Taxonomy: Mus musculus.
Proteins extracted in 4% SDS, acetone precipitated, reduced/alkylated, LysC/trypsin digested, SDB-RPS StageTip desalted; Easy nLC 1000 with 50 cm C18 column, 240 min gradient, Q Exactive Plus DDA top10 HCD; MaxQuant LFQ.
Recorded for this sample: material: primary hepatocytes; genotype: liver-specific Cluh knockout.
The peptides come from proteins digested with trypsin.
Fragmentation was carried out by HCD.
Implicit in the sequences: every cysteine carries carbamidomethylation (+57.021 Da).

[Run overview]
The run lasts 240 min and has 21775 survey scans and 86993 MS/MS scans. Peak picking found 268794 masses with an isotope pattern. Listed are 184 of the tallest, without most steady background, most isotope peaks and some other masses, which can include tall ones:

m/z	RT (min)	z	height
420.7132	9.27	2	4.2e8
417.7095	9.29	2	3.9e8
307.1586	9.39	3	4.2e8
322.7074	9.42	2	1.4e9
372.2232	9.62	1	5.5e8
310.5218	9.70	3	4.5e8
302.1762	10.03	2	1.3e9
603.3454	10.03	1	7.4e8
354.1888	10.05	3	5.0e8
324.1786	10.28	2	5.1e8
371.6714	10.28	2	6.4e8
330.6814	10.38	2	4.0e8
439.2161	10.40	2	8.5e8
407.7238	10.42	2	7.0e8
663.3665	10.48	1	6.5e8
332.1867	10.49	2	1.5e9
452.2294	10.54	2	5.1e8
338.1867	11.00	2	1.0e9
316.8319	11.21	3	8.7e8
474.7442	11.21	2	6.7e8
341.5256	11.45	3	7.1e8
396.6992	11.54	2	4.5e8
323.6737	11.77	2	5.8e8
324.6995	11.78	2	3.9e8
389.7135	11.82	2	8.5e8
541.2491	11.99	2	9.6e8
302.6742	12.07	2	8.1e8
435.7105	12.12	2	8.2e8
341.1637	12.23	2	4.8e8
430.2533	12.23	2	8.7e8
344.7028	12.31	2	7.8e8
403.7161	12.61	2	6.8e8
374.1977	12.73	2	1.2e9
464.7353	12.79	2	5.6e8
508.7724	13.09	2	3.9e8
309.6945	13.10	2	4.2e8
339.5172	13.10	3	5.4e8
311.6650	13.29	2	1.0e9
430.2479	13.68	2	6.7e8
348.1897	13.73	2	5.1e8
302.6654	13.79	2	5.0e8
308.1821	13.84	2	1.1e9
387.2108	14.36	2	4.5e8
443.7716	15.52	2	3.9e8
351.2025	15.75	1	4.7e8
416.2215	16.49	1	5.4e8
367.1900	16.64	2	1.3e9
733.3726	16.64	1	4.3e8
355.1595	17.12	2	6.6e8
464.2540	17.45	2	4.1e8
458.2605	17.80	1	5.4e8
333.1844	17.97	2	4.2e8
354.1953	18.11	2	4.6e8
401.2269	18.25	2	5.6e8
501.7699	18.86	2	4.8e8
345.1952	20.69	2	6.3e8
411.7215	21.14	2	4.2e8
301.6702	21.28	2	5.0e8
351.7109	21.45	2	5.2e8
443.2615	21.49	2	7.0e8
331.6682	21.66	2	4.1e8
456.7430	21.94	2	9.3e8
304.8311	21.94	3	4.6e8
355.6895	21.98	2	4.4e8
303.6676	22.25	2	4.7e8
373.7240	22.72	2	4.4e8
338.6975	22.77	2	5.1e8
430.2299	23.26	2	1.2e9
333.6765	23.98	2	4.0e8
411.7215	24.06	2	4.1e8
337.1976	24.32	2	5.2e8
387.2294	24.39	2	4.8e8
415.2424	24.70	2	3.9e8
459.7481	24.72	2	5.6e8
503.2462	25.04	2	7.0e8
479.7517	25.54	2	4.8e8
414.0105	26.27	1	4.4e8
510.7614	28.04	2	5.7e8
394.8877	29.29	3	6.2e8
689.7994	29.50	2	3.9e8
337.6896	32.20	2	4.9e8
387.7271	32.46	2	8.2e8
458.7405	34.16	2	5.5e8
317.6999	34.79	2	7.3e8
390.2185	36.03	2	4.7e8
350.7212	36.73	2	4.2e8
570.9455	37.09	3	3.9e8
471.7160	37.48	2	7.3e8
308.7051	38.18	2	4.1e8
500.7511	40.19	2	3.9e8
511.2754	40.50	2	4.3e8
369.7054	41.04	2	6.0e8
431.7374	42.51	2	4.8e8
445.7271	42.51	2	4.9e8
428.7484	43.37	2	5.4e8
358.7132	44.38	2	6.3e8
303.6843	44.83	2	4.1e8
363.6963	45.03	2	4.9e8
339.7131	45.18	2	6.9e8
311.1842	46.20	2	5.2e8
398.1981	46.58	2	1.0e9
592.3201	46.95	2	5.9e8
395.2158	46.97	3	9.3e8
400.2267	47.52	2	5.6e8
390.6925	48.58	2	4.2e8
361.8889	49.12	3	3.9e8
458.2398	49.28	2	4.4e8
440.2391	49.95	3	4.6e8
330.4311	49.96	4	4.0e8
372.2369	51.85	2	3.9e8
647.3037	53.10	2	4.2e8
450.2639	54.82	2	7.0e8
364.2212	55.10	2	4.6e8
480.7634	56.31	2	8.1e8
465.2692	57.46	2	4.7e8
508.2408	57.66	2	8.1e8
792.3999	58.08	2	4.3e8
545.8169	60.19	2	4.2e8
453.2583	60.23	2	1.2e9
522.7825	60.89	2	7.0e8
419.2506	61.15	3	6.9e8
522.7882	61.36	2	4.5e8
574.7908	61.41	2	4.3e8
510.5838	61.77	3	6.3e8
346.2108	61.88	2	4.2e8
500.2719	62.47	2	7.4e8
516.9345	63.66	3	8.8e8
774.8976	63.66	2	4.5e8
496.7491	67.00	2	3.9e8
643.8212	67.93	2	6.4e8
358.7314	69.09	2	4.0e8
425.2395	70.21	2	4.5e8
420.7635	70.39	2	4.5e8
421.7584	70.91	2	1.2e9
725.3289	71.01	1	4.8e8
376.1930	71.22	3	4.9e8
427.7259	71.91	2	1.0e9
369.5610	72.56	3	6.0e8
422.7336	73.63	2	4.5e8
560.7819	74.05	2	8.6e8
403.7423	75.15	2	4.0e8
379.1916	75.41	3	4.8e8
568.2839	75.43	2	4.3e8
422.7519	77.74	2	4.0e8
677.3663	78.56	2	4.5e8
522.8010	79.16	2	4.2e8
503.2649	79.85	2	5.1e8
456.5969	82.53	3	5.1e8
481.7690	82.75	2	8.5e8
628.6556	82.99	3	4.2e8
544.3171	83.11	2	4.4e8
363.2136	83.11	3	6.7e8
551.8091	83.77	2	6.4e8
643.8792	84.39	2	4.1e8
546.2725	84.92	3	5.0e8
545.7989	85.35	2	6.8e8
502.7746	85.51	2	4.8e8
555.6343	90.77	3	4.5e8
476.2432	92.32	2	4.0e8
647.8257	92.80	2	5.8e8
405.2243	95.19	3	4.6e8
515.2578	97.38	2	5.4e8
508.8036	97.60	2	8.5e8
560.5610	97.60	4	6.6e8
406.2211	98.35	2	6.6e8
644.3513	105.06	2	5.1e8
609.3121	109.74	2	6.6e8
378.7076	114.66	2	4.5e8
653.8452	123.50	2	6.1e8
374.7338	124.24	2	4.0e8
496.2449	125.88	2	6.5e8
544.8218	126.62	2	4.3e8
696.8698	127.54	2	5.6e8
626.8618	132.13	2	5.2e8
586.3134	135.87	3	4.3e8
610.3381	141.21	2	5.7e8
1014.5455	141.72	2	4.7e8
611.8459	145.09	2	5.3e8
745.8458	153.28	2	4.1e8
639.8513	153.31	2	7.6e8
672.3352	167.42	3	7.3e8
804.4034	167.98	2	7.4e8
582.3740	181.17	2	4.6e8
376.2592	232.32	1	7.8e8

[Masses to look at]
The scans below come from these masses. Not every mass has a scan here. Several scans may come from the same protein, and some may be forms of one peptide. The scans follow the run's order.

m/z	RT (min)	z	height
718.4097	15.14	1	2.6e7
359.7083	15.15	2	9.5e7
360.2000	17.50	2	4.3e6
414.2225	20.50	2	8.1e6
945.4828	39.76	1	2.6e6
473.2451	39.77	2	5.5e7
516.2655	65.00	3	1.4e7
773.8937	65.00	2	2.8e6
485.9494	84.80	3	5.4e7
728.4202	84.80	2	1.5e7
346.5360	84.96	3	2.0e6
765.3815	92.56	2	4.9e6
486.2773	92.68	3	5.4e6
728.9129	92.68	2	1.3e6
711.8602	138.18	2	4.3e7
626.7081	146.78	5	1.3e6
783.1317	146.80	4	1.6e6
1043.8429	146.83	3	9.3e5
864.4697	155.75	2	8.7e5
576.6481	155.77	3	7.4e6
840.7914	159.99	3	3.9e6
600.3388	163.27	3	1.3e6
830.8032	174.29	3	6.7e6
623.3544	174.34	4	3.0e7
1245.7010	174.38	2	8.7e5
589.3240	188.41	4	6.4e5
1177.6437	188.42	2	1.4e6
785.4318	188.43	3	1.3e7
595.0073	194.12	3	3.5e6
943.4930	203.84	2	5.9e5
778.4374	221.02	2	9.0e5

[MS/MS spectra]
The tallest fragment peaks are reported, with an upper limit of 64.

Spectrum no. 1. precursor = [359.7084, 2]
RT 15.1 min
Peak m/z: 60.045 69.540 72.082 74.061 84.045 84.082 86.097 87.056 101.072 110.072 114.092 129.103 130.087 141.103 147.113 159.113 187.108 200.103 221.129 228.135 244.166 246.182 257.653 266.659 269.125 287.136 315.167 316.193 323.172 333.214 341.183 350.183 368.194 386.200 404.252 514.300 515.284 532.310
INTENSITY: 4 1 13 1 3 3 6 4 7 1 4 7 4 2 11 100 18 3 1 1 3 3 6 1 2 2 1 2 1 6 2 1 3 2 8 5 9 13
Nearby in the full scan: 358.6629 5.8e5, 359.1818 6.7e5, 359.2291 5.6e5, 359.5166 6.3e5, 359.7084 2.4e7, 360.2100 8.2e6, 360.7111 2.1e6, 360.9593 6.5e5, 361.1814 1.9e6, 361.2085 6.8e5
Peak annotations: 147.113: y1 +K | 246.182: y2 +V | 333.214: y3 +S | 404.252: y4 +A | 532.310: y5 +Q | 266.659: y5 2+ | 316.193: y6 2+ +V | 187.108: b2 +SV | 315.167: b3 +Q | 129.103: y1-H2O | 130.087: y1-NH3 | 514.300: y5-H2O | 515.284: y5-NH3 | 257.653: y5-H2O 2+ | 368.194: b4-H2O | 60.045: a1 | 159.113: a2 | 200.103: internal QA | 228.135: internal VQ | 269.125: internal QAS-H2O | 287.136: internal QAS | 72.082: immonium V | 84.045: immonium Q-NH3 | 84.082: immonium K-NH3 | 101.072: immonium Q
Proposed peptide: SVQASVK
Posterior probability: 99%
Protein: Peroxisomal bifunctional enzyme (Ehhadh, Q9DBM2)

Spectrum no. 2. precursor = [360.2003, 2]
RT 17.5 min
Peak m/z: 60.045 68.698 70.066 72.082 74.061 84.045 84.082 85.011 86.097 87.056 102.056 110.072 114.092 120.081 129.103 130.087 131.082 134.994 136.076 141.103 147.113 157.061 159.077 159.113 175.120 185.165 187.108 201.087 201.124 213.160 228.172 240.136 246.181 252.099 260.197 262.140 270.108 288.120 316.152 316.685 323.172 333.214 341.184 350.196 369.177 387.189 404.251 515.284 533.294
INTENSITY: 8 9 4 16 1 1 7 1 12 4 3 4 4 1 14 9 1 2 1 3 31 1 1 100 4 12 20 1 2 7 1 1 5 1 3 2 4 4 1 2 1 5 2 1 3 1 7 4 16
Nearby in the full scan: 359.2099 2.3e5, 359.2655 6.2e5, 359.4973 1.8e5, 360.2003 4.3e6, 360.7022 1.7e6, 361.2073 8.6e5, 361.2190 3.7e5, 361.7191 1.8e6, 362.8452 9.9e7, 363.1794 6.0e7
Relative to scan 1, this peptide measures about 0.98 Da heavier. The peaks in common include that scan's b2, y1, y2, y3 and y4. Shifted by that mass, divided by the ion's charge: that scan's b3 to 316.152, y5 to 533.294, y6 2+ to 316.685.
Peak annotations: 147.113: y1 +K | 246.181: y2 +V | 333.214: y3 +S | 404.251: y4 +A | 533.294: y5 +Q(+0.98) | 316.685: y6 2+ +V | 187.108: b2 +SV | 316.152: b3 +Q(+0.98) | 387.189: b4 +A | 129.103: y1-H2O | 130.087: y1-NH3 | 228.172: y2-H2O | 515.284: y5-H2O | 369.177: b4-H2O | 60.045: a1 | 159.113: a2 | 131.082: internal AS-CO | 159.077: internal AS | 201.087: internal Q(+0.98)A | 270.108: internal Q(+0.98)AS-H2O | 288.120: internal Q(+0.98)AS | 72.082: immonium V | 84.082: immonium K-NH3
Proposed peptide: SVQ(+0.98)ASVK
Posterior probability: 99%
Protein: Peroxisomal bifunctional enzyme (Ehhadh, Q9DBM2)

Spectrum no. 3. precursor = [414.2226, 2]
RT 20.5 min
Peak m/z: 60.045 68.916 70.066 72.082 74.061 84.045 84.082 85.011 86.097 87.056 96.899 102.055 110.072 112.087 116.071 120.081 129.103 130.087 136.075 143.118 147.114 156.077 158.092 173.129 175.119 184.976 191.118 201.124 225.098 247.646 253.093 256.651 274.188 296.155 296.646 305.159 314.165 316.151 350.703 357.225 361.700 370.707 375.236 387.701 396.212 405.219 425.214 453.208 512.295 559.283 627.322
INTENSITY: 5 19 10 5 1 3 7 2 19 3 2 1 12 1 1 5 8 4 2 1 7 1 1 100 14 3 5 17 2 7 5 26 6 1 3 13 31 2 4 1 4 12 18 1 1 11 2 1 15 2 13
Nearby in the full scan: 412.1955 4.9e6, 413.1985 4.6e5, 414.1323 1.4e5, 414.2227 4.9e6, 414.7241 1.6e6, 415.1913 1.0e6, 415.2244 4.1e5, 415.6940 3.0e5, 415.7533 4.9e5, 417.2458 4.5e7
Peak annotations: 175.119: y1 +R | 274.188: y2 +V | 375.236: y3 +T | 512.295: y4 +H | 256.651: y4 2+ | 627.322: y5 +D | 314.165: y5 2+ | 370.707: y6 2+ +L | 201.124: b2 +SL | 316.151: b3 +D | 453.208: b4 +H | 158.092: y1-NH3 | 357.225: y3-H2O | 247.646: y4-H2O 2+ | 305.159: y5-H2O 2+ | 361.700: y6-H2O 2+ | 60.045: a1 | 173.129: a2 | 425.214: a4 | 405.219: parent-H2O 2+ | 225.098: internal DH-CO | 253.093: internal DH | 72.082: immonium V | 74.061: immonium T | 86.097: immonium L/I | 110.072: immonium H | 112.087: immonium R-NH3
Proposed peptide: SLDHTVR
Posterior probability: 99%
Protein: Peroxisomal bifunctional enzyme (Ehhadh, Q9DBM2) (or a close relative)

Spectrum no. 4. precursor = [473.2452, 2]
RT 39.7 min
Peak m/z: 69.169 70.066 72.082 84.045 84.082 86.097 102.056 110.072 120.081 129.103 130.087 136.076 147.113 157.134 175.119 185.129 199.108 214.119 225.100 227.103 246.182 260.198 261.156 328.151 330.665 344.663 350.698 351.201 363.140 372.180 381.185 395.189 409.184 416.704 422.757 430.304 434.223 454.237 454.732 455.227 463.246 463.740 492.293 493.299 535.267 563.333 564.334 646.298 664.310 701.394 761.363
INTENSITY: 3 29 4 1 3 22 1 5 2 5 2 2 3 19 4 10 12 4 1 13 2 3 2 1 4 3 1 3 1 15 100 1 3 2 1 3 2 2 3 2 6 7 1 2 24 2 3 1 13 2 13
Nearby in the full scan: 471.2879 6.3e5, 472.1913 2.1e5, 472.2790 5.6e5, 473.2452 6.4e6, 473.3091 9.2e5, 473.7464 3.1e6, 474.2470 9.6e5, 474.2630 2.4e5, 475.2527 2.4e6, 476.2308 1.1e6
Peak annotations: 175.119: y1 +R | 434.223: y3 +CV | 535.267: y4 +T | 664.310: y5 +E | 761.363: y6 +P | 381.185: y6 2+ | 416.704: y7 2+ +A | 185.129: b2 +LA | 646.298: y5-H2O | 372.180: y6-H2O 2+ | 157.134: a2 | 199.108: internal PE-CO | 227.103: internal PE | 328.151: internal PET | 70.066: immonium P | 72.082: immonium V | 84.045: immonium E-H2O | 86.097: immonium L/I | 102.056: immonium E
Proposed peptide: LAPETCVR
Posterior probability: 99%
Protein: Peroxisomal bifunctional enzyme (Ehhadh, Q9DBM2)

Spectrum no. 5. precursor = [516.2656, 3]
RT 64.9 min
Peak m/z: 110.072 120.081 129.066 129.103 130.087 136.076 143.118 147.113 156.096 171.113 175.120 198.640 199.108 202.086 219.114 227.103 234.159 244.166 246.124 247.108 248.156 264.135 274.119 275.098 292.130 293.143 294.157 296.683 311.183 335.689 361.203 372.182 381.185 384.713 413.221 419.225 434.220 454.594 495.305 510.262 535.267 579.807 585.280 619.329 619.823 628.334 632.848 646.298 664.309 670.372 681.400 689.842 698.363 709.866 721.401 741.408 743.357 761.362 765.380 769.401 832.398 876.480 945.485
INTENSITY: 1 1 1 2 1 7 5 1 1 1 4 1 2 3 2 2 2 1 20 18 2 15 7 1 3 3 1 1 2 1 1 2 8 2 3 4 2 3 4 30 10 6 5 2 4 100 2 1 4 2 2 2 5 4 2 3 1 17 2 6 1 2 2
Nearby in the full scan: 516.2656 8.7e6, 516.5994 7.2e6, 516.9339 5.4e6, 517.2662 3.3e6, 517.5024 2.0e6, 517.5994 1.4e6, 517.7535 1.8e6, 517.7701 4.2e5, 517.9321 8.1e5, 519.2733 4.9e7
Relative to scan 4, this peptide measures about 601.30 Da heavier. Recurring here: that scan's y1, y3, y4, y5, y6 and y6 2+.
Peak annotations: 175.120: y1 +R | 434.220: y3 +CV | 535.267: y4 +T | 664.309: y5 +E | 761.362: y6 +P | 381.185: y6 2+ | 832.398: y7 +A | 945.485: y8 +L | 579.807: y10 2+ +GR | 628.334: y11 2+ +P | 419.225: y11 3+ | 709.866: y12 2+ +Y | 292.130: b2 +QY | 646.298: y5-H2O | 743.357: y6-H2O | 372.182: y6-H2O 2+ | 619.329: y11-H2O 2+ | 619.823: y11-NH3 2+ | 274.119: b2-H2O | 585.280: b5-NH3 | 293.143: b5-NH3 2+ | 698.363: b6-NH3 | 769.401: b7-NH3 | 384.713: b7-H2O 2+ | 264.135: a2 | 510.262: parent-H2O 3+ | 199.108: internal PE-CO | 227.103: internal PE | 311.183: internal PGR | 495.305: internal PGRLA | 136.076: immonium Y
Proposed peptide: QYPGRLAPETCVR
Posterior probability: 99%
Protein: Peroxisomal bifunctional enzyme (Ehhadh, Q9DBM2)

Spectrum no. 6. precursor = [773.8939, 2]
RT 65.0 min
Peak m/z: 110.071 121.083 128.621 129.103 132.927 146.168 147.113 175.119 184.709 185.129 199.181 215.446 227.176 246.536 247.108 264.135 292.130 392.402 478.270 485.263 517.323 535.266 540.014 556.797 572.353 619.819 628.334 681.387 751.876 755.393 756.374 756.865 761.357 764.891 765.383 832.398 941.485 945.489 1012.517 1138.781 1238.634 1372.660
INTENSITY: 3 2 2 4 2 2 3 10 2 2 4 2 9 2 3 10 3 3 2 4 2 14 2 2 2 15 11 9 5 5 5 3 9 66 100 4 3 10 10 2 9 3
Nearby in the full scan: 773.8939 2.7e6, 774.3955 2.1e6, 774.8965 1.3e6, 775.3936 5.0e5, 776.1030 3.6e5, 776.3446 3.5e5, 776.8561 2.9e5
Same neutral mass as scan 5, at another charge and at about the same time. Shared peaks include that scan's b2, y1, y4, y6, y7, y8 and y11 2+.
Peak annotations: 175.119: y1 +R | 535.266: y4 +TCV | 761.357: y6 +PE | 832.398: y7 +A | 945.489: y8 +L | 628.334: y11 2+ +PGR | 292.130: b2 +QY | 1012.517: b9 | 1372.660: b12 +TCV | 1238.634: y11-NH3 | 619.819: y11-NH3 2+ | 264.135: a2 | 764.891: parent-H2O 2+ | 765.383: parent-NH3 2+ | 185.129: internal LA
Proposed peptide: QYPGRLAPETCVR
Posterior probability: 99%
Protein: Peroxisomal bifunctional enzyme (Ehhadh, Q9DBM2)

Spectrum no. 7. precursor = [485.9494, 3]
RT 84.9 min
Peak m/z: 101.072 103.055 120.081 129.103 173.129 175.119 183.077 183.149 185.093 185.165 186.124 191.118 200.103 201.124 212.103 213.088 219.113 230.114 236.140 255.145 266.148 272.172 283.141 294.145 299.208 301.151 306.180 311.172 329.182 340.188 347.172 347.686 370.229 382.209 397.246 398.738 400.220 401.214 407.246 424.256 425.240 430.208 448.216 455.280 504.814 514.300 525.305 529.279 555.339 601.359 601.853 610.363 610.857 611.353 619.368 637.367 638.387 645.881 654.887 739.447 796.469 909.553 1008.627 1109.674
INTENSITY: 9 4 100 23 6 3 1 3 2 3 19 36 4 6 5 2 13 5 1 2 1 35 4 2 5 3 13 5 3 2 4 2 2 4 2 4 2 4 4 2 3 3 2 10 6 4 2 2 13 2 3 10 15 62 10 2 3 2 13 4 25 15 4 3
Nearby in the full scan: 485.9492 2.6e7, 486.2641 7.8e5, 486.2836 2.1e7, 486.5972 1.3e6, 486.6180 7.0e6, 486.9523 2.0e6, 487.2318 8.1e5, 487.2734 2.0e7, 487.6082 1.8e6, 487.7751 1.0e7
Peak annotations: 175.119: y1 +R | 272.172: y2 +P | 401.214: y3 +E | 514.300: y4 +I | 611.353: y5 +P | 306.180: y5 2+ | 739.447: y6 +K | 370.229: y6 2+ | 796.469: y7 +G | 398.738: y7 2+ | 909.553: y8 +I | 455.280: y8 2+ | 1008.627: y9 +V | 504.814: y9 2+ | 1109.674: y10 +T | 555.339: y10 2+ | 619.368: y11 2+ +Q | 654.887: y12 2+ +A | 219.113: b2 +FA | 347.172: b3 +Q | 448.216: b4 +T | 255.145: y2-NH3 | 610.363: y11-H2O 2+ | 610.857: y11-NH3 2+ | 645.881: y12-H2O 2+ | 430.208: b4-H2O | 529.279: b5-H2O | 191.118: a2 | 173.129: internal TV-CO | 186.124: internal GK | 200.103: internal AQ | 201.124: internal TV | 212.103: internal QT-H2O | 230.114: internal QT | 283.141: internal AQT-H2O | 299.208: internal IGK | 301.151: internal AQT | 311.172: internal QTV-H2O | 329.182: internal QTV | 340.188: internal PIE | 400.220: internal AQTV | 101.072: immonium Q | 120.081: immonium F
Proposed peptide: FAQTVIGKPIEPR
Posterior probability: 99%
Protein: Peroxisomal bifunctional enzyme (Ehhadh, Q9DBM2)

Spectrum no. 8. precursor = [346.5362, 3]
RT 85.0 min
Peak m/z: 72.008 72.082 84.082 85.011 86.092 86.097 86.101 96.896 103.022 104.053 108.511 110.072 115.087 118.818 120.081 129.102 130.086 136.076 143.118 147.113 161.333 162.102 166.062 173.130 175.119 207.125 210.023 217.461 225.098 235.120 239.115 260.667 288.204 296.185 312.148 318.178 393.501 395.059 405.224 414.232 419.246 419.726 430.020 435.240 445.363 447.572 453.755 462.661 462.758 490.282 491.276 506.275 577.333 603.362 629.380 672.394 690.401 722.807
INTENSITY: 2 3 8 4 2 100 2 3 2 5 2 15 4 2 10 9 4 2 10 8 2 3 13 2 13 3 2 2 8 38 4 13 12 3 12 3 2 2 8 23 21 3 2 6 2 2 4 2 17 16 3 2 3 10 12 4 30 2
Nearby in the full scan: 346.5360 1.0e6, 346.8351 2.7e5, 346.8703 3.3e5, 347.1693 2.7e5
Peak annotations: 175.119: y1 +R | 288.204: y2 +I | 419.246: y3 +M | 490.282: y4 +A | 603.362: y5 +L | 690.401: y6 +S | 414.232: y7 2+ +H | 462.758: y8 2+ +P | 435.240: b4 | 672.394: y6-H2O | 405.224: y7-H2O 2+ | 453.755: y8-H2O 2+ | 207.125: internal PH-CO | 225.098: internal HS | 235.120: internal PH | 506.275: internal PHSLA | 86.097: immonium L/I | 104.053: immonium M | 110.072: immonium H
Proposed peptide: LPHSLAMIR
Posterior probability: 99%
Protein: Peroxisomal bifunctional enzyme (Ehhadh, Q9DBM2)

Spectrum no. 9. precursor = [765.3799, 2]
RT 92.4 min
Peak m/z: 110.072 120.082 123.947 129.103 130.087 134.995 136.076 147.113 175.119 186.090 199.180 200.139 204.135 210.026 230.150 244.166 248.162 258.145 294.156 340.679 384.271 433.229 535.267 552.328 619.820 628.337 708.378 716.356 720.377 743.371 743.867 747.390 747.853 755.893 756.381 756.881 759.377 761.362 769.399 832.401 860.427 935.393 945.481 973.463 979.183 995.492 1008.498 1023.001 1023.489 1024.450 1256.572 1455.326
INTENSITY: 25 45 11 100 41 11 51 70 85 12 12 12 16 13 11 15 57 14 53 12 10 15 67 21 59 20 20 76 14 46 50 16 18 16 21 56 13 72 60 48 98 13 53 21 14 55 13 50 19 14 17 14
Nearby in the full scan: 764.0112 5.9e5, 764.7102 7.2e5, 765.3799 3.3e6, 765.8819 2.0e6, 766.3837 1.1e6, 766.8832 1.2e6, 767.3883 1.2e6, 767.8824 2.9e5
Compared with scan 6, this peptide measures about 17.03 Da lighter. Recurring here: scan 6's y1, y4, y6, y7, y8 and y11 2+. Moved by the same mass: that scan's b9 to 995.492.
Peak annotations: 175.119: y1 +R | 535.267: y4 +TCV | 761.362: y6 +PE | 832.401: y7 +A | 945.481: y8 +L | 628.337: y11 2+ +PGR | 769.399: b7 | 995.492: b9 +PE | 1256.572: b11 +TC | 619.820: y11-NH3 2+ | 340.679: b6-H2O 2+ | 756.381: parent-H2O 2+ | 136.076: immonium Y
Proposed peptide: (-17.03)-QYPGRLAPETCVR
Posterior probability: 99%
Protein: Peroxisomal bifunctional enzyme (Ehhadh, Q9DBM2)

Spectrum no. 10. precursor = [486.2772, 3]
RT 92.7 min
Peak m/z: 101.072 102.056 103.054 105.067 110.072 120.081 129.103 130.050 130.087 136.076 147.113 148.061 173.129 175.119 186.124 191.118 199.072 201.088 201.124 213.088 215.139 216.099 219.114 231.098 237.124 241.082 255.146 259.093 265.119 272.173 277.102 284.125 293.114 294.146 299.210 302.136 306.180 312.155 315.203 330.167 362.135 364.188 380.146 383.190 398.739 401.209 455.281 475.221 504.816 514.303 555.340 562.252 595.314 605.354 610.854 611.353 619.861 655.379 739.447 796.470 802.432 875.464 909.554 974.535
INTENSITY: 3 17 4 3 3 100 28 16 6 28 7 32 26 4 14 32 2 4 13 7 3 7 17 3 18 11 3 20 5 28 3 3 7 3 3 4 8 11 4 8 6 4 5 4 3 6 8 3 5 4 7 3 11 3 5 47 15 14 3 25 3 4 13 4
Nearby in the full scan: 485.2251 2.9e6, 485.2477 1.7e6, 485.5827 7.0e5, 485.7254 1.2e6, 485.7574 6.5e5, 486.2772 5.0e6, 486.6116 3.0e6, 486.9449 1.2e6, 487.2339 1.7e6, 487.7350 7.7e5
Compared with scan 7, the neutral mass is about 0.98 Da heavier. Shared peaks include that scan's y5 2+, y6, y7, y7 2+, y8, y8 2+, y9 2+ and y10 2+. Shifted by that mass, divided by the ion's charge: that scan's y11 2+ to 619.861, y12 2+ to 655.379.
Peak annotations: 175.119: y1 +R | 272.173: y2 +P | 514.303: y4 +IE | 611.353: y5 +P | 306.180: y5 2+ | 739.447: y6 +K | 796.470: y7 +G | 398.739: y7 2+ | 909.554: y8 +I | 455.281: y8 2+ | 504.816: y9 2+ +V | 555.340: y10 2+ +T | 619.861: y11 2+ +Q(+0.98) | 655.379: y12 2+ +A | 219.114: b2 +FA | 255.146: y2-NH3 | 610.854: y11-H2O 2+ | 191.118: a2 | 173.129: internal TV-CO | 186.124: internal GK | 201.088: internal AQ(+0.98) | 201.124: internal TV | 213.088: internal Q(+0.98)T-H2O | 231.098: internal Q(+0.98)T | 284.125: internal AQ(+0.98)T-H2O | 299.210: internal IGK | 302.136: internal AQ(+0.98)T | 312.155: internal Q(+0.98)TV-H2O | 330.167: internal Q(+0.98)TV | 102.056: immonium E | 120.081: immonium F
Proposed peptide: FAQ(+0.98)TVIGKPIEPR
Posterior probability: 99%
Protein: Peroxisomal bifunctional enzyme (Ehhadh, Q9DBM2)

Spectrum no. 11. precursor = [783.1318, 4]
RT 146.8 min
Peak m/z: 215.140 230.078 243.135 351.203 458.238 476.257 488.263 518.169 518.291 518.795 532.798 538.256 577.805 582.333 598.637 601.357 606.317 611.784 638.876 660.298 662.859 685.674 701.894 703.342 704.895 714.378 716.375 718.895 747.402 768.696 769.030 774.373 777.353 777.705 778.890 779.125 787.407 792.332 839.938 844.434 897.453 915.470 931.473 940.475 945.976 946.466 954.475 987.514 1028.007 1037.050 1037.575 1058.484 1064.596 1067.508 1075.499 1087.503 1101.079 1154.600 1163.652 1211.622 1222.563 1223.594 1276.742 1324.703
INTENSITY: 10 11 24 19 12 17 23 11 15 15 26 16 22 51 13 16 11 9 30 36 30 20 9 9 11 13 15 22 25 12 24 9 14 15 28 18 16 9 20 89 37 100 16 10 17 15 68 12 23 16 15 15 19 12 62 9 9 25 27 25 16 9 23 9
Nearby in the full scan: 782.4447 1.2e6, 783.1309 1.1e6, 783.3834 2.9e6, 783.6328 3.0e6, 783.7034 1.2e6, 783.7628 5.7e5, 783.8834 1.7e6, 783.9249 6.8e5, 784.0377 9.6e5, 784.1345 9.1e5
Peak annotations: 351.203: y3 +GFK | 488.263: y4 +H | 716.375: y6 +DI | 787.407: y7 +A | 844.434: y8 +G | 915.470: y9 +A | 458.238: y9 2+ | 1075.499: y10 +C | 538.256: y10 2+ | 1222.563: y11 +F | 611.784: y11 2+ | 476.257: b9 2+ | 1064.596: b10 +I | 532.798: b10 2+ | 1163.652: b11 +V | 582.333: b11 2+ | 1276.742: b12 +I | 638.876: b12 2+ | 718.895: b13 2+ +C | 747.402: b14 2+ +G | 839.938: b16 2+ +AN | 897.453: b17 2+ +D | 598.637: b17 3+ | 954.475: b18 2+ +N | 1028.007: b19 2+ +F | 685.674: b19 3+ | 1058.484: y10-NH3 | 660.298: y12-NH3 2+ | 945.976: b18-NH3 2+ | 230.078: internal ND
Proposed peptide: ASLDHTVRAIVICGANDNFCAGADIHGFK
Posterior probability: 99%
Protein: Peroxisomal bifunctional enzyme (Ehhadh, Q9DBM2)

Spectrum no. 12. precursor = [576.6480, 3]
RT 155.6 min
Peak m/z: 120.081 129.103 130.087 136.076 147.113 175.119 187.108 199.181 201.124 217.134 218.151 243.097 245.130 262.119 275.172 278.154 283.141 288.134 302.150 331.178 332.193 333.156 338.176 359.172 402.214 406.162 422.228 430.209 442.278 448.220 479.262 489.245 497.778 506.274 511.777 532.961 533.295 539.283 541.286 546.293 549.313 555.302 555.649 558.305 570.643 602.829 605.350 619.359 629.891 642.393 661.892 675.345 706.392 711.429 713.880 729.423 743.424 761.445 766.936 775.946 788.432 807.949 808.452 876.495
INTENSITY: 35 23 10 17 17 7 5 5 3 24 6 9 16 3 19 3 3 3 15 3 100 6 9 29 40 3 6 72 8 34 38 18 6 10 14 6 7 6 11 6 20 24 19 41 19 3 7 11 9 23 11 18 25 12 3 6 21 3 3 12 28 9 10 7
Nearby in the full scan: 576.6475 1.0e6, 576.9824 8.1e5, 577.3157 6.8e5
Peak annotations: 175.119: y1 +R | 506.274: y4 +AM(+15.99)I | 619.359: y5 +L | 706.392: y6 +S | 422.228: y7 2+ +H | 605.350: y10 2+ +RLP | 661.892: y11 2+ +L | 743.424: y12 2+ +Y | 807.949: y13 2+ +E | 243.097: b2 +(+42.01)-AE | 406.162: b3 +Y | 675.345: b5 +LR | 338.176: b5 2+ | 788.432: b6 +L | 511.777: b8 2+ +PH | 442.278: y4-CH4SO | 489.245: y4-NH3 | 245.130: y4-NH3 2+ | 642.393: y6-CH4SO | 629.891: y11-CH4SO 2+ | 775.946: y13-CH4SO 2+ | 546.293: b9-H2O 2+ | 602.829: b10-H2O 2+ | 570.643: parent-H2O 3+ | 136.076: immonium Y | 808.452: y13 2+ isotope
Proposed peptide: (+42.01)-AEYLRLPHSLAM(+15.99)IR
Posterior probability: 99%
Protein: Peroxisomal bifunctional enzyme (Ehhadh, Q9DBM2)

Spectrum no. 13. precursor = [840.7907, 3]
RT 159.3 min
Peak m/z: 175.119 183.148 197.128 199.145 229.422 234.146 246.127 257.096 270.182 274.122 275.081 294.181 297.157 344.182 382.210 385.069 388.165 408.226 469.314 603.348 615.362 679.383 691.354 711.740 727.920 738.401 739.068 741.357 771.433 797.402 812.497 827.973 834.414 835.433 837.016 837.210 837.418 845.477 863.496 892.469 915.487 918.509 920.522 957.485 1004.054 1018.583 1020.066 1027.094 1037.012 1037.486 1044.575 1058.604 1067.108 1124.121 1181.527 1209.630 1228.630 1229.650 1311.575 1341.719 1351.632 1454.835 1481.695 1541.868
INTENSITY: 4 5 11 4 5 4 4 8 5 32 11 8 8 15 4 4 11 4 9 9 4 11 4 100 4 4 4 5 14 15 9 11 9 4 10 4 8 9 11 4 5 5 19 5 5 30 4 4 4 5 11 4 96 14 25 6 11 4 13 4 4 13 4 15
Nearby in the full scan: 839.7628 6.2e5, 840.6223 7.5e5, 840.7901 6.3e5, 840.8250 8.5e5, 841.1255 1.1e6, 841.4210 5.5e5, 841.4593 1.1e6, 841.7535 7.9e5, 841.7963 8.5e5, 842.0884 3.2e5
Peak annotations: 1044.575: y9 | 679.383: y12 2+ +TVI | 1454.835: y13 +P | 727.920: y13 2+ | 1541.868: y14 +S | 771.433: y14 2+ | 827.973: y15 2+ +I | 863.496: y16 2+ +A | 920.522: y17 2+ +N | 1018.583: y19 2+ +PV | 1067.108: y20 2+ +P | 711.740: y20 3+ | 1124.121: y21 2+ +N | 274.122: b2 +LC | 388.165: b3 +N | 1058.604: y20-NH3 2+ | 246.127: a2 | 197.128: internal PV | 275.081: internal CN | 294.181: internal PPV | 344.182: internal ITE | 382.210: internal PVNA | 408.226: internal NPPV
Proposed peptide: LCNPPVNAISPTVITEVRNGLQK
Posterior probability: 90%
Protein: Peroxisomal bifunctional enzyme (Ehhadh, Q9DBM2)

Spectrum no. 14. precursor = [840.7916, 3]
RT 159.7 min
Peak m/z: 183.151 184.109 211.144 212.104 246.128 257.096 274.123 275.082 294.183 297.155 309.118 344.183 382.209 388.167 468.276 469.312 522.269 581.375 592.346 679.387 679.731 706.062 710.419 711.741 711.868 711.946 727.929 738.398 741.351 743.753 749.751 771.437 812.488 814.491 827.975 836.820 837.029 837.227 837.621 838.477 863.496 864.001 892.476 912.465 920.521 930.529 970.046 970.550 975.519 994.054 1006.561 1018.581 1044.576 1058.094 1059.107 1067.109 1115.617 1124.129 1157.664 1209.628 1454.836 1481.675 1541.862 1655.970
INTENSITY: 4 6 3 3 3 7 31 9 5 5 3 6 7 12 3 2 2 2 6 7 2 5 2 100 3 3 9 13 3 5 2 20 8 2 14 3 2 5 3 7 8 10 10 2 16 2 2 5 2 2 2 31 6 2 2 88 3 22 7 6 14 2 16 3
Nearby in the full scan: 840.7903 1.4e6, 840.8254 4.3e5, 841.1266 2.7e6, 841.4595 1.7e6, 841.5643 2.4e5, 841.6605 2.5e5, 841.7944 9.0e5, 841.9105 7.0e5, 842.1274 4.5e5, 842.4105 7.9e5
The same precursor as scan 13 and at about the same time. Shared peaks include that scan's y14 2+, y15 2+, y16 2+, y17 2+, y19 2+, y20 2+, y20 3+ and y21 2+.
Peak annotations: 814.491: y7 | 1044.576: y9 +TE | 1157.664: y10 +I | 679.387: y12 2+ +TV | 1454.836: y13 +P | 727.929: y13 2+ | 1541.862: y14 +S | 771.437: y14 2+ | 827.975: y15 2+ +I | 863.496: y16 2+ +A | 920.521: y17 2+ +N | 970.046: y18 2+ +V | 1018.581: y19 2+ +P | 1067.109: y20 2+ +P | 711.741: y20 3+ | 1124.129: y21 2+ +N | 749.751: y21 3+ | 274.123: b2 +LC | 388.167: b3 +N | 1058.094: y20-H2O 2+ | 1115.617: y21-NH3 2+ | 246.128: a2 | 184.109: internal NP-CO | 212.104: internal NP | 275.082: internal CN | 294.183: internal PPV | 344.183: internal ITE | 382.209: internal PVNA | 592.346: internal PPVNAI | 864.001: y16 2+ isotope | 970.550: y18 2+ isotope
Proposed peptide: LCNPPVNAISPTVITEVRNGLQK
Posterior probability: 99%
Protein: Peroxisomal bifunctional enzyme (Ehhadh, Q9DBM2)

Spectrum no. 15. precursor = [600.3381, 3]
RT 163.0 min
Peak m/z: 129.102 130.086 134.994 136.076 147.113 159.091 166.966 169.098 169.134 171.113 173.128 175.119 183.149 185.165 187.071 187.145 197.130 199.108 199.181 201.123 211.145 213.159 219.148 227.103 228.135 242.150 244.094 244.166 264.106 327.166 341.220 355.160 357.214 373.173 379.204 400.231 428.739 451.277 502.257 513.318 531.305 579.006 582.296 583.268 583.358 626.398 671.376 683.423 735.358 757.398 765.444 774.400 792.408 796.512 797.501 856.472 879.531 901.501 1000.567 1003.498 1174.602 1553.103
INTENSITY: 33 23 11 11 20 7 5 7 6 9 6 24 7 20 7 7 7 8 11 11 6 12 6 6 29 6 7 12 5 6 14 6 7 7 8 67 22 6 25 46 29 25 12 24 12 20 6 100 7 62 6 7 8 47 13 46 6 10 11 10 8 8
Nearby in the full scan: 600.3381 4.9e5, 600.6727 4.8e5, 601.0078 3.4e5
Peak annotations: 175.119: y1 +R | 400.231: y4 +PGA | 513.318: y5 +L | 626.398: y6 +I | 683.423: y7 +G | 796.512: y8 +L | 531.305: b5 | 757.398: b7 +PE | 379.204: b7 2+ | 856.472: b8 +V | 428.739: b8 2+ | 1003.498: b9 +M(+15.99) | 502.257: b9 2+ | 579.006: parent-CH4SO 3+ | 171.113: internal LG | 183.149: internal LP-CO | 199.108: internal PE-CO | 211.145: internal LP | 227.103: internal PE
Proposed peptide: ARVGFPEVM(+15.99)LGILPGAR
Posterior probability: 99%
Protein: Peroxisomal bifunctional enzyme (Ehhadh, Q9DBM2)

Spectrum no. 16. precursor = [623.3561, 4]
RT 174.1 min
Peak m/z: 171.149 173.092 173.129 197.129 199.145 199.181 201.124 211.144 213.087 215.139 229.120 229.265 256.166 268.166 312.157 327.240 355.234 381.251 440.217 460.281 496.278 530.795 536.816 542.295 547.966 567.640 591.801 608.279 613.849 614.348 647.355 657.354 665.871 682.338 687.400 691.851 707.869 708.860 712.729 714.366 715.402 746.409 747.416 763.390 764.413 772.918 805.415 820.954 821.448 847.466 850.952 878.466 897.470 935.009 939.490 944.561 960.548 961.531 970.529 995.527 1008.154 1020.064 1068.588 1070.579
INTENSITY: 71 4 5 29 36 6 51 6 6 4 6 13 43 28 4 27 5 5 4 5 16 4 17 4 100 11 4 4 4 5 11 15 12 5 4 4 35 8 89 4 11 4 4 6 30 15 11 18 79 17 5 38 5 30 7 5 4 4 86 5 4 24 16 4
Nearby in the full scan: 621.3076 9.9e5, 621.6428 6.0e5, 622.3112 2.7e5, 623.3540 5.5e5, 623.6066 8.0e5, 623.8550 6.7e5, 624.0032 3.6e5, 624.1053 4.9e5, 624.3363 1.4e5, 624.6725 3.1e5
Peak annotations: 460.281: y4 | 763.390: y7 +STD | 707.869: y13 2+ | 764.413: y14 2+ +I | 820.954: y15 2+ +L | 878.466: y16 2+ +D | 935.009: y17 2+ +L | 970.529: y18 2+ +A | 647.355: y18 3+ | 1020.064: y19 2+ +V | 1068.588: y20 2+ +P | 712.729: y20 3+ | 199.145: b2 +VV | 256.166: b3 +G | 355.234: b4 +V | 995.527: y9-H2O | 961.531: y18-H2O 2+ | 171.149: a2 | 327.240: a4 | 173.129: internal IS-CO | 197.129: internal VP | 201.124: internal IS | 215.139: internal IT | 229.120: internal LD | 268.166: internal PVA | 381.251: internal PVAL | 496.278: internal PVALD
Proposed peptide: VVGVPVALDLITSGRHISTDEALK
Posterior probability: 99%
Protein: Peroxisomal bifunctional enzyme (Ehhadh, Q9DBM2)

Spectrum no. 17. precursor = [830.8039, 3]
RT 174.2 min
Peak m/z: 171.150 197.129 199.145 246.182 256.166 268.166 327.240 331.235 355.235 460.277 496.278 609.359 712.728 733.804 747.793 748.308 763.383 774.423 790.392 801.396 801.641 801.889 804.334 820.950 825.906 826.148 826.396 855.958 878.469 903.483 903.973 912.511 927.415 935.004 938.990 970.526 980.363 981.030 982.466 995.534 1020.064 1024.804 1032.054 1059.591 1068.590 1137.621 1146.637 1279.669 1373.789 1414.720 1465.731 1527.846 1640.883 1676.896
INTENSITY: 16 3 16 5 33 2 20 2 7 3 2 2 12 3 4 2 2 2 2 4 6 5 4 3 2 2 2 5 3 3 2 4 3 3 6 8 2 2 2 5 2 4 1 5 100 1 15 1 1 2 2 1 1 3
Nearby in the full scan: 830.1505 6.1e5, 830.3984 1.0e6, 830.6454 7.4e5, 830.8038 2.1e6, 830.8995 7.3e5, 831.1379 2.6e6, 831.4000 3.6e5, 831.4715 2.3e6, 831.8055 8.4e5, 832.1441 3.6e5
Same neutral mass as scan 16, in a different charge state and at about the same time. The peaks in common include that scan's y4, y7, y15 2+, y16 2+, y17 2+, y18 2+, y19 2+ and y20 2+.
Peak annotations: 331.235: y3 +ALK | 460.277: y4 +E | 763.383: y7 +STD | 1414.720: y13 | 1640.883: y15 +LI | 820.950: y15 2+ | 878.469: y16 2+ +D | 935.004: y17 2+ +L | 970.526: y18 2+ +A | 1020.064: y19 2+ +V | 1068.590: y20 2+ +P | 1146.637: y22 2+ +GV | 199.145: b2 +VV | 256.166: b3 +G | 355.235: b4 +V | 1059.591: y20-H2O 2+ | 1137.621: y22-H2O 2+ | 171.150: a2 | 327.240: a4 | 197.129: internal VP | 268.166: internal PVA | 496.278: internal PVALD | 609.359: internal PVALDL
Proposed peptide: VVGVPVALDLITSGRHISTDEALK
Posterior probability: 99%
Protein: Peroxisomal bifunctional enzyme (Ehhadh, Q9DBM2)

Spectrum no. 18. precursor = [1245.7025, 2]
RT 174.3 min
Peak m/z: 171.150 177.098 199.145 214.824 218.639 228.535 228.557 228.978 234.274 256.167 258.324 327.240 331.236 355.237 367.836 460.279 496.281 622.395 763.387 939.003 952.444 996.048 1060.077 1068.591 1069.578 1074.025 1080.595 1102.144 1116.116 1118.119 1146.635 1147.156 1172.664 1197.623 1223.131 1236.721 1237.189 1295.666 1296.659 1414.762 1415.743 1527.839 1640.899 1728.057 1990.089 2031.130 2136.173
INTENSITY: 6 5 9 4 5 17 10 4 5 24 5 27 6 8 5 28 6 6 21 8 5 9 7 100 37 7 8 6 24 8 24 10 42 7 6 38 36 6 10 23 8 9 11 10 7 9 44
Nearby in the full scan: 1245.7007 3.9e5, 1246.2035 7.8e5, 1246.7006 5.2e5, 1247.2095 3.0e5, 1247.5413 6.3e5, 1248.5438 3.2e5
Same neutral mass as scan 17, at another charge and at about the same time. Recurring here: that scan's b3, b4, y3, y4, y7, y15, y20 2+ and y22 2+.
Peak annotations: 331.236: y3 +ALK | 460.279: y4 +E | 763.387: y7 +STD | 1527.839: y14 | 1640.899: y15 +L | 2136.173: y20 | 1068.591: y20 2+ | 1118.119: y21 2+ +V | 1146.635: y22 2+ +G | 199.145: b2 +VV | 256.167: b3 +G | 355.237: b4 +V | 622.395: b7 +PVA | 2031.130: b20 | 1080.595: b21 2+ +E | 1116.116: b22 2+ +A | 1172.664: b23 2+ +L | 1295.666: y12-H2O | 1296.659: y12-NH3 | 1060.077: y20-NH3 2+ | 171.150: a2 | 327.240: a4 | 1237.189: parent-NH3 2+ | 496.281: internal PVALD
Proposed peptide: VVGVPVALDLITSGRHISTDEALK
Posterior probability: 90%
Protein: Peroxisomal bifunctional enzyme (Ehhadh, Q9DBM2)

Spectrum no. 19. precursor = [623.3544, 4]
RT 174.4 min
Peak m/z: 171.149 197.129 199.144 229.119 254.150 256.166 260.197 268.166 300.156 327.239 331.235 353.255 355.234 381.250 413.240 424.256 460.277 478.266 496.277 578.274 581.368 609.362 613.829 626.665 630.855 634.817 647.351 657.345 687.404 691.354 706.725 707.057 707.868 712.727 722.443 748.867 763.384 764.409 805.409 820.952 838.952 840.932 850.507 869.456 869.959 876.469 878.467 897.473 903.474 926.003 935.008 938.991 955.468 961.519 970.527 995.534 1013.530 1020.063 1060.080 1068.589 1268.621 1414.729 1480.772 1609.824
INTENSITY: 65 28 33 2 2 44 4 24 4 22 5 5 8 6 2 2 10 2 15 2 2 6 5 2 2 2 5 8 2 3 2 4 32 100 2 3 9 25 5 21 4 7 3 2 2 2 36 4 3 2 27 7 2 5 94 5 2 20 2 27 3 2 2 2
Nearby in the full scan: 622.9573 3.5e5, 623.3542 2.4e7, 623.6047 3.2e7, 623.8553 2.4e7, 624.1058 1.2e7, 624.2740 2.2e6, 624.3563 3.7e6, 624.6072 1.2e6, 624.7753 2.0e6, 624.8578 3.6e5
Same neutral mass as scan 17, in a different charge state and at about the same time. Shared peaks include that scan's y7, y13, y15 2+, y16 2+, y17 2+, y18 2+, y19 2+ and y20 2+.
Peak annotations: 260.197: y2 +LK | 331.235: y3 +A | 460.277: y4 +E | 763.384: y7 +STD | 876.469: y8 +I | 1013.530: y9 +H | 613.829: y11 2+ +GR | 657.345: y12 2+ +S | 1414.729: y13 +T | 707.868: y13 2+ | 764.409: y14 2+ +I | 820.952: y15 2+ +L | 878.467: y16 2+ +D | 935.008: y17 2+ +L | 970.527: y18 2+ +A | 647.351: y18 3+ | 1020.063: y19 2+ +V | 1068.589: y20 2+ +P | 712.727: y20 3+ | 199.144: b2 +VV | 256.166: b3 +G | 355.234: b4 +V | 850.507: b9 | 869.456: y16-H2O 2+ | 869.959: y16-NH3 2+ | 926.003: y17-H2O 2+ | 961.519: y18-H2O 2+ | 1060.080: y20-NH3 2+ | 171.149: a2 | 327.239: a4 | 197.129: internal VP | 229.119: internal LD | 254.150: internal GVP | 268.166: internal PVA | 300.156: internal ALD | 381.250: internal PVAL | 413.240: internal ALDL | 496.277: internal PVALD | 609.362: internal PVALDL
Proposed peptide: VVGVPVALDLITSGRHISTDEALK
Posterior probability: 99%
Protein: Peroxisomal bifunctional enzyme (Ehhadh, Q9DBM2)

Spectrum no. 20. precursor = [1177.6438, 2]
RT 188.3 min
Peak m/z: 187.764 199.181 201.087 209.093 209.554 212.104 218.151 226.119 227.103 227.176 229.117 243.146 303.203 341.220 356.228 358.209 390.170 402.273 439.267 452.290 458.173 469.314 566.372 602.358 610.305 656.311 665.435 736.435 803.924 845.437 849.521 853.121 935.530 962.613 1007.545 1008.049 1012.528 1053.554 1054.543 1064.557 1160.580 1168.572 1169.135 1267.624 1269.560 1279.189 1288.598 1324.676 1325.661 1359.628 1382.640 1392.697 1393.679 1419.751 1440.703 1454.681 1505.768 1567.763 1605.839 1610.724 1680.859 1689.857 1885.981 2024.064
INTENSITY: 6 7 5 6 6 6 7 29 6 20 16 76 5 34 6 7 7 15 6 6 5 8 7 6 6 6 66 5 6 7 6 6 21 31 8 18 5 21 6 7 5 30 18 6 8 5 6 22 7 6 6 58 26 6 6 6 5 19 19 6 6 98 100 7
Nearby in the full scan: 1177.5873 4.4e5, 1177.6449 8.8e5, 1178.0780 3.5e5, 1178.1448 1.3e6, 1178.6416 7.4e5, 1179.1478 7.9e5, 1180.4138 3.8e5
Peak annotations: 218.151: y2 +AK | 402.273: y4 +AI | 602.358: y6 +AE | 935.530: y9 +SVF | 1392.697: y13 | 1505.768: y14 +L | 1689.857: y16 +PS | 845.437: y16 2+ | 1885.981: y18 +PV | 1007.545: y19 2+ +K | 1064.557: y20 2+ +N | 227.176: b2 +IL | 341.220: b3 +N | 469.314: b4 +K | 566.372: b5 +P | 665.435: b6 +V | 849.521: b8 +PS | 962.613: b9 +L | 1419.751: b13 | 1605.839: b15 +SV | 2024.064: b19 | 1012.528: b19 2+ | 452.290: b4-NH3 | 199.181: a2 | 1169.135: parent-NH3 2+ | 201.087: internal AE | 212.104: internal PN | 243.146: internal NK | 356.228: internal LNK | 439.267: internal NKPV | 458.173: internal PNMD | 1008.049: y19 2+ isotope
Proposed peptide: ILNKPVPSLPNMDSVFAEAIAK
Posterior probability: 99%
Protein: Peroxisomal bifunctional enzyme (Ehhadh, Q9DBM2)

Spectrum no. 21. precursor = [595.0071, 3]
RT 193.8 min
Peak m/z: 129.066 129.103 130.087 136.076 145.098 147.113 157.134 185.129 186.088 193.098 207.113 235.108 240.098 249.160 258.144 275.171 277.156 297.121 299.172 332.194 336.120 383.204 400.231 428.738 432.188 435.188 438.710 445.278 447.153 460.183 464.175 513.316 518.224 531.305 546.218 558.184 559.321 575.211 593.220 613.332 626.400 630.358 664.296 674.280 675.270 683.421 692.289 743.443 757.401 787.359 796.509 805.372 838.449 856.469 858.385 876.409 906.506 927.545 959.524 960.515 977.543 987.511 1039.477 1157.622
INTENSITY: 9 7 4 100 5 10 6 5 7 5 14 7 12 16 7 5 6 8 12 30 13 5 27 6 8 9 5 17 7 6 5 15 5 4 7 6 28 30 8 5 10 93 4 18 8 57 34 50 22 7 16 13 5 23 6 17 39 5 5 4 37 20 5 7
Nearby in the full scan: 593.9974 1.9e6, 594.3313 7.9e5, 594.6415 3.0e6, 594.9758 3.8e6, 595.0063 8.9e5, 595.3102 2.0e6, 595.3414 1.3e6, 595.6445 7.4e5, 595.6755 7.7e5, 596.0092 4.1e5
Compared with scan 15, the neutral mass is about 15.99 Da lighter. Recurring here: scan 15's b7, b8, b8 2+, y4, y5, y6, y7 and y8. Moved by the same mass: scan 15's b9 to 987.511.
Peak annotations: 400.231: y4 | 513.316: y5 +L | 626.400: y6 +I | 683.421: y7 +G | 796.509: y8 +L | 927.545: y9 +M | 531.305: b5 | 757.401: b7 +PE | 856.469: b8 +V | 428.738: b8 2+ | 987.511: b9 +M | 1157.622: b11 +LG | 383.204: y4-NH3
Proposed peptide: ARVGFPEVMLGILPGAR
Posterior probability: 99%
Protein: Peroxisomal bifunctional enzyme (Ehhadh, Q9DBM2)
Apparently also in the isolation window: EQGYDVIAYLANIGQK (3+), giving 147.113: y1 | 275.171: y2 | 332.194: y3 | 445.278: y4 | 559.321: y5 | 593.220: b5 | 630.358: y6 | 692.289: b6 | 743.443: y7 | 805.372: b7 | 876.409: b8 | 906.506: y8 | 977.543: y9 | 1039.477: b9

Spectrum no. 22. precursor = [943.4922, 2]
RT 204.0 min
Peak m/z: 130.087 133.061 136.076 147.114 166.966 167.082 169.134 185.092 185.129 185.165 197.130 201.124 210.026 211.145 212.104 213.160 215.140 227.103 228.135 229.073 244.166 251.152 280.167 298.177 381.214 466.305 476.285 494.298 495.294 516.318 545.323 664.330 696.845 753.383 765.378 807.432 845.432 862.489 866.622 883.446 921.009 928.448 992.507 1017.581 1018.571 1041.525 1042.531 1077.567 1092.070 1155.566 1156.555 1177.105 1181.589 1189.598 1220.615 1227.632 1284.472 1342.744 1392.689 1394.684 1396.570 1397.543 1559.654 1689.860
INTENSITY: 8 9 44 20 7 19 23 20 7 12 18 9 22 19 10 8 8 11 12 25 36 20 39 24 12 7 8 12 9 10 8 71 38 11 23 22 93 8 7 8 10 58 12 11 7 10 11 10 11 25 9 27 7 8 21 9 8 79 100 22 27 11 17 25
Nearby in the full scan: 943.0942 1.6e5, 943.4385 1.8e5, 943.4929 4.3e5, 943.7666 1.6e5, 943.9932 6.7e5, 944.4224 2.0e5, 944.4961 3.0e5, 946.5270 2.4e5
Compared with scan 20, this peptide measures about 468.30 Da lighter. Shared peaks include scan 20's y13, y16 and y16 2+. Shifted by that mass: scan 20's b6 to 197.130 (b2 here), b8 to 381.214 (b4 here), b9 to 494.298 (b5 here).
Peak annotations: 147.114: y1 +K | 1181.589: y11 | 1392.689: y13 +PN | 696.845: y13 2+ | 753.383: y14 2+ +L | 1689.860: y16 +PS | 845.432: y16 2+ | 197.130: b2 +PV | 381.214: b4 +PS | 494.298: b5 +L | 130.087: y1-NH3 | 201.124: y2-NH3 | 476.285: b5-H2O | 169.134: a2 | 466.305: a5 | 280.167: internal PSL-H2O | 298.177: internal PSL
Proposed peptide: PVPSLPNMDSVFAEAIAK
Posterior probability: 70%
Protein: Peroxisomal bifunctional enzyme (Ehhadh, Q9DBM2), if the peptide is right

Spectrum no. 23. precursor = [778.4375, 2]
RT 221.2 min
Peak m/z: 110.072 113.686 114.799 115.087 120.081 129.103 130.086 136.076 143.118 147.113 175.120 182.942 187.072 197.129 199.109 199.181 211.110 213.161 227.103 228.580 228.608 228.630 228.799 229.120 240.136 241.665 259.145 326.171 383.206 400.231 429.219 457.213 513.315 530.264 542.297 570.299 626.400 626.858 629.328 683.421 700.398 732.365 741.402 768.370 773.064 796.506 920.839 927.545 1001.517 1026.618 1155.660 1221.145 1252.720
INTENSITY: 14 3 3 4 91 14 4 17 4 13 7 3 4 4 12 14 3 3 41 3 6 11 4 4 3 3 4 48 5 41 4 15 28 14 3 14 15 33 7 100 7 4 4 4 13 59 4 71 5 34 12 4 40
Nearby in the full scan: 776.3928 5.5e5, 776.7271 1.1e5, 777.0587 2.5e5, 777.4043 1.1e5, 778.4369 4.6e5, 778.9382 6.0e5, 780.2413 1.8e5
Compared with scan 21, this peptide measures about 227.14 Da lighter. Shared peaks include scan 21's y4, y5, y6, y7, y8 and y9. Shifted by that mass: that scan's b7 to 530.264 (b5 here), b8 to 629.328 (b6 here).
Peak annotations: 175.120: y1 +R | 400.231: y4 +PGA | 513.315: y5 +L | 626.400: y6 +I | 683.421: y7 +G | 796.506: y8 +L | 927.545: y9 +M | 1026.618: y10 +V | 1155.660: y11 +E | 1252.720: y12 +P | 626.858: y12 2+ | 700.398: y13 2+ +F | 530.264: b5 | 629.328: b6 +V | 383.206: b4-H2O | 129.103: a2 | 199.109: internal PE-CO | 211.110: internal EV-H2O | 227.103: internal PE | 229.120: internal EV | 326.171: internal PEV | 457.213: internal PEVM | 570.299: internal PEVML | 120.081: immonium F
Proposed peptide: VGFPEVMLGILPGAR
Posterior probability: 99%
Protein: Peroxisomal bifunctional enzyme (Ehhadh, Q9DBM2)

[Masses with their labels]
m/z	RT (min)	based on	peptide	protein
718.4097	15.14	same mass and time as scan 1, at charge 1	SVQASVK	Ehhadh
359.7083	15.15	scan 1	SVQASVK	Ehhadh
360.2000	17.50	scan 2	SVQ(+0.98)ASVK	Ehhadh
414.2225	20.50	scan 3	SLDHTVR	Ehhadh (or a close relative)
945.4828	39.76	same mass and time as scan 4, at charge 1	LAPETCVR	Ehhadh
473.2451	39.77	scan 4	LAPETCVR	Ehhadh
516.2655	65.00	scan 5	QYPGRLAPETCVR	Ehhadh
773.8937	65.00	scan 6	QYPGRLAPETCVR	Ehhadh
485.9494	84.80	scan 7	FAQTVIGKPIEPR	Ehhadh
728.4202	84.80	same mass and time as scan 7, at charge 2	FAQTVIGKPIEPR	Ehhadh
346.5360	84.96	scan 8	LPHSLAMIR	Ehhadh
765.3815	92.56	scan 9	(-17.03)-QYPGRLAPETCVR	Ehhadh
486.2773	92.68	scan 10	FAQ(+0.98)TVIGKPIEPR	Ehhadh
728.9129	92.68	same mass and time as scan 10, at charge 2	FAQ(+0.98)TVIGKPIEPR	Ehhadh
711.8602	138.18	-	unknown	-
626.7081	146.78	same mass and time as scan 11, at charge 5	ASLDHTVRAIVICGANDNFCAGADIHGFK	Ehhadh
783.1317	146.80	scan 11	ASLDHTVRAIVICGANDNFCAGADIHGFK	Ehhadh
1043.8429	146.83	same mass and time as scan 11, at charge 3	ASLDHTVRAIVICGANDNFCAGADIHGFK	Ehhadh
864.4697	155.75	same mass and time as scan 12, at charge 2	(+42.01)-AEYLRLPHSLAM(+15.99)IR	Ehhadh
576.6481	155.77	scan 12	(+42.01)-AEYLRLPHSLAM(+15.99)IR	Ehhadh
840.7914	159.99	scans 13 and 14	LCNPPVNAISPTVITEVRNGLQK	Ehhadh
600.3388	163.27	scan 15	ARVGFPEVM(+15.99)LGILPGAR	Ehhadh
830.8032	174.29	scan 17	VVGVPVALDLITSGRHISTDEALK	Ehhadh
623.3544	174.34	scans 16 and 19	VVGVPVALDLITSGRHISTDEALK	Ehhadh
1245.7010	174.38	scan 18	VVGVPVALDLITSGRHISTDEALK	Ehhadh
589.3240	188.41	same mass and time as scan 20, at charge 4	ILNKPVPSLPNMDSVFAEAIAK	Ehhadh
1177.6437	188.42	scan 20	ILNKPVPSLPNMDSVFAEAIAK	Ehhadh
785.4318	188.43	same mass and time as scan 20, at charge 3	ILNKPVPSLPNMDSVFAEAIAK	Ehhadh
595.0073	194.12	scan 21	ARVGFPEVMLGILPGAR	Ehhadh
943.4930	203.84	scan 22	PVPSLPNMDSVFAEAIAK (uncertain)	Ehhadh, if the peptide is right
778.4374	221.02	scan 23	VGFPEVMLGILPGAR	Ehhadh

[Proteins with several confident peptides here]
- Scans 1, 2, 3, 4, 5, 6, 7, 8, 9, 10, 11, 12, 13, 14, 15, 16, 17, 18, 19, 20, 21 and 23: 13 peptides of Peroxisomal bifunctional enzyme (Ehhadh, Q9DBM2). These scans cover residues 2-67, 116-132, 140-163, 182-194, 196-217 and 221-240 of its 718 residues. 1 of the peptides could also come from a close relative. Scan 22 may belong here too.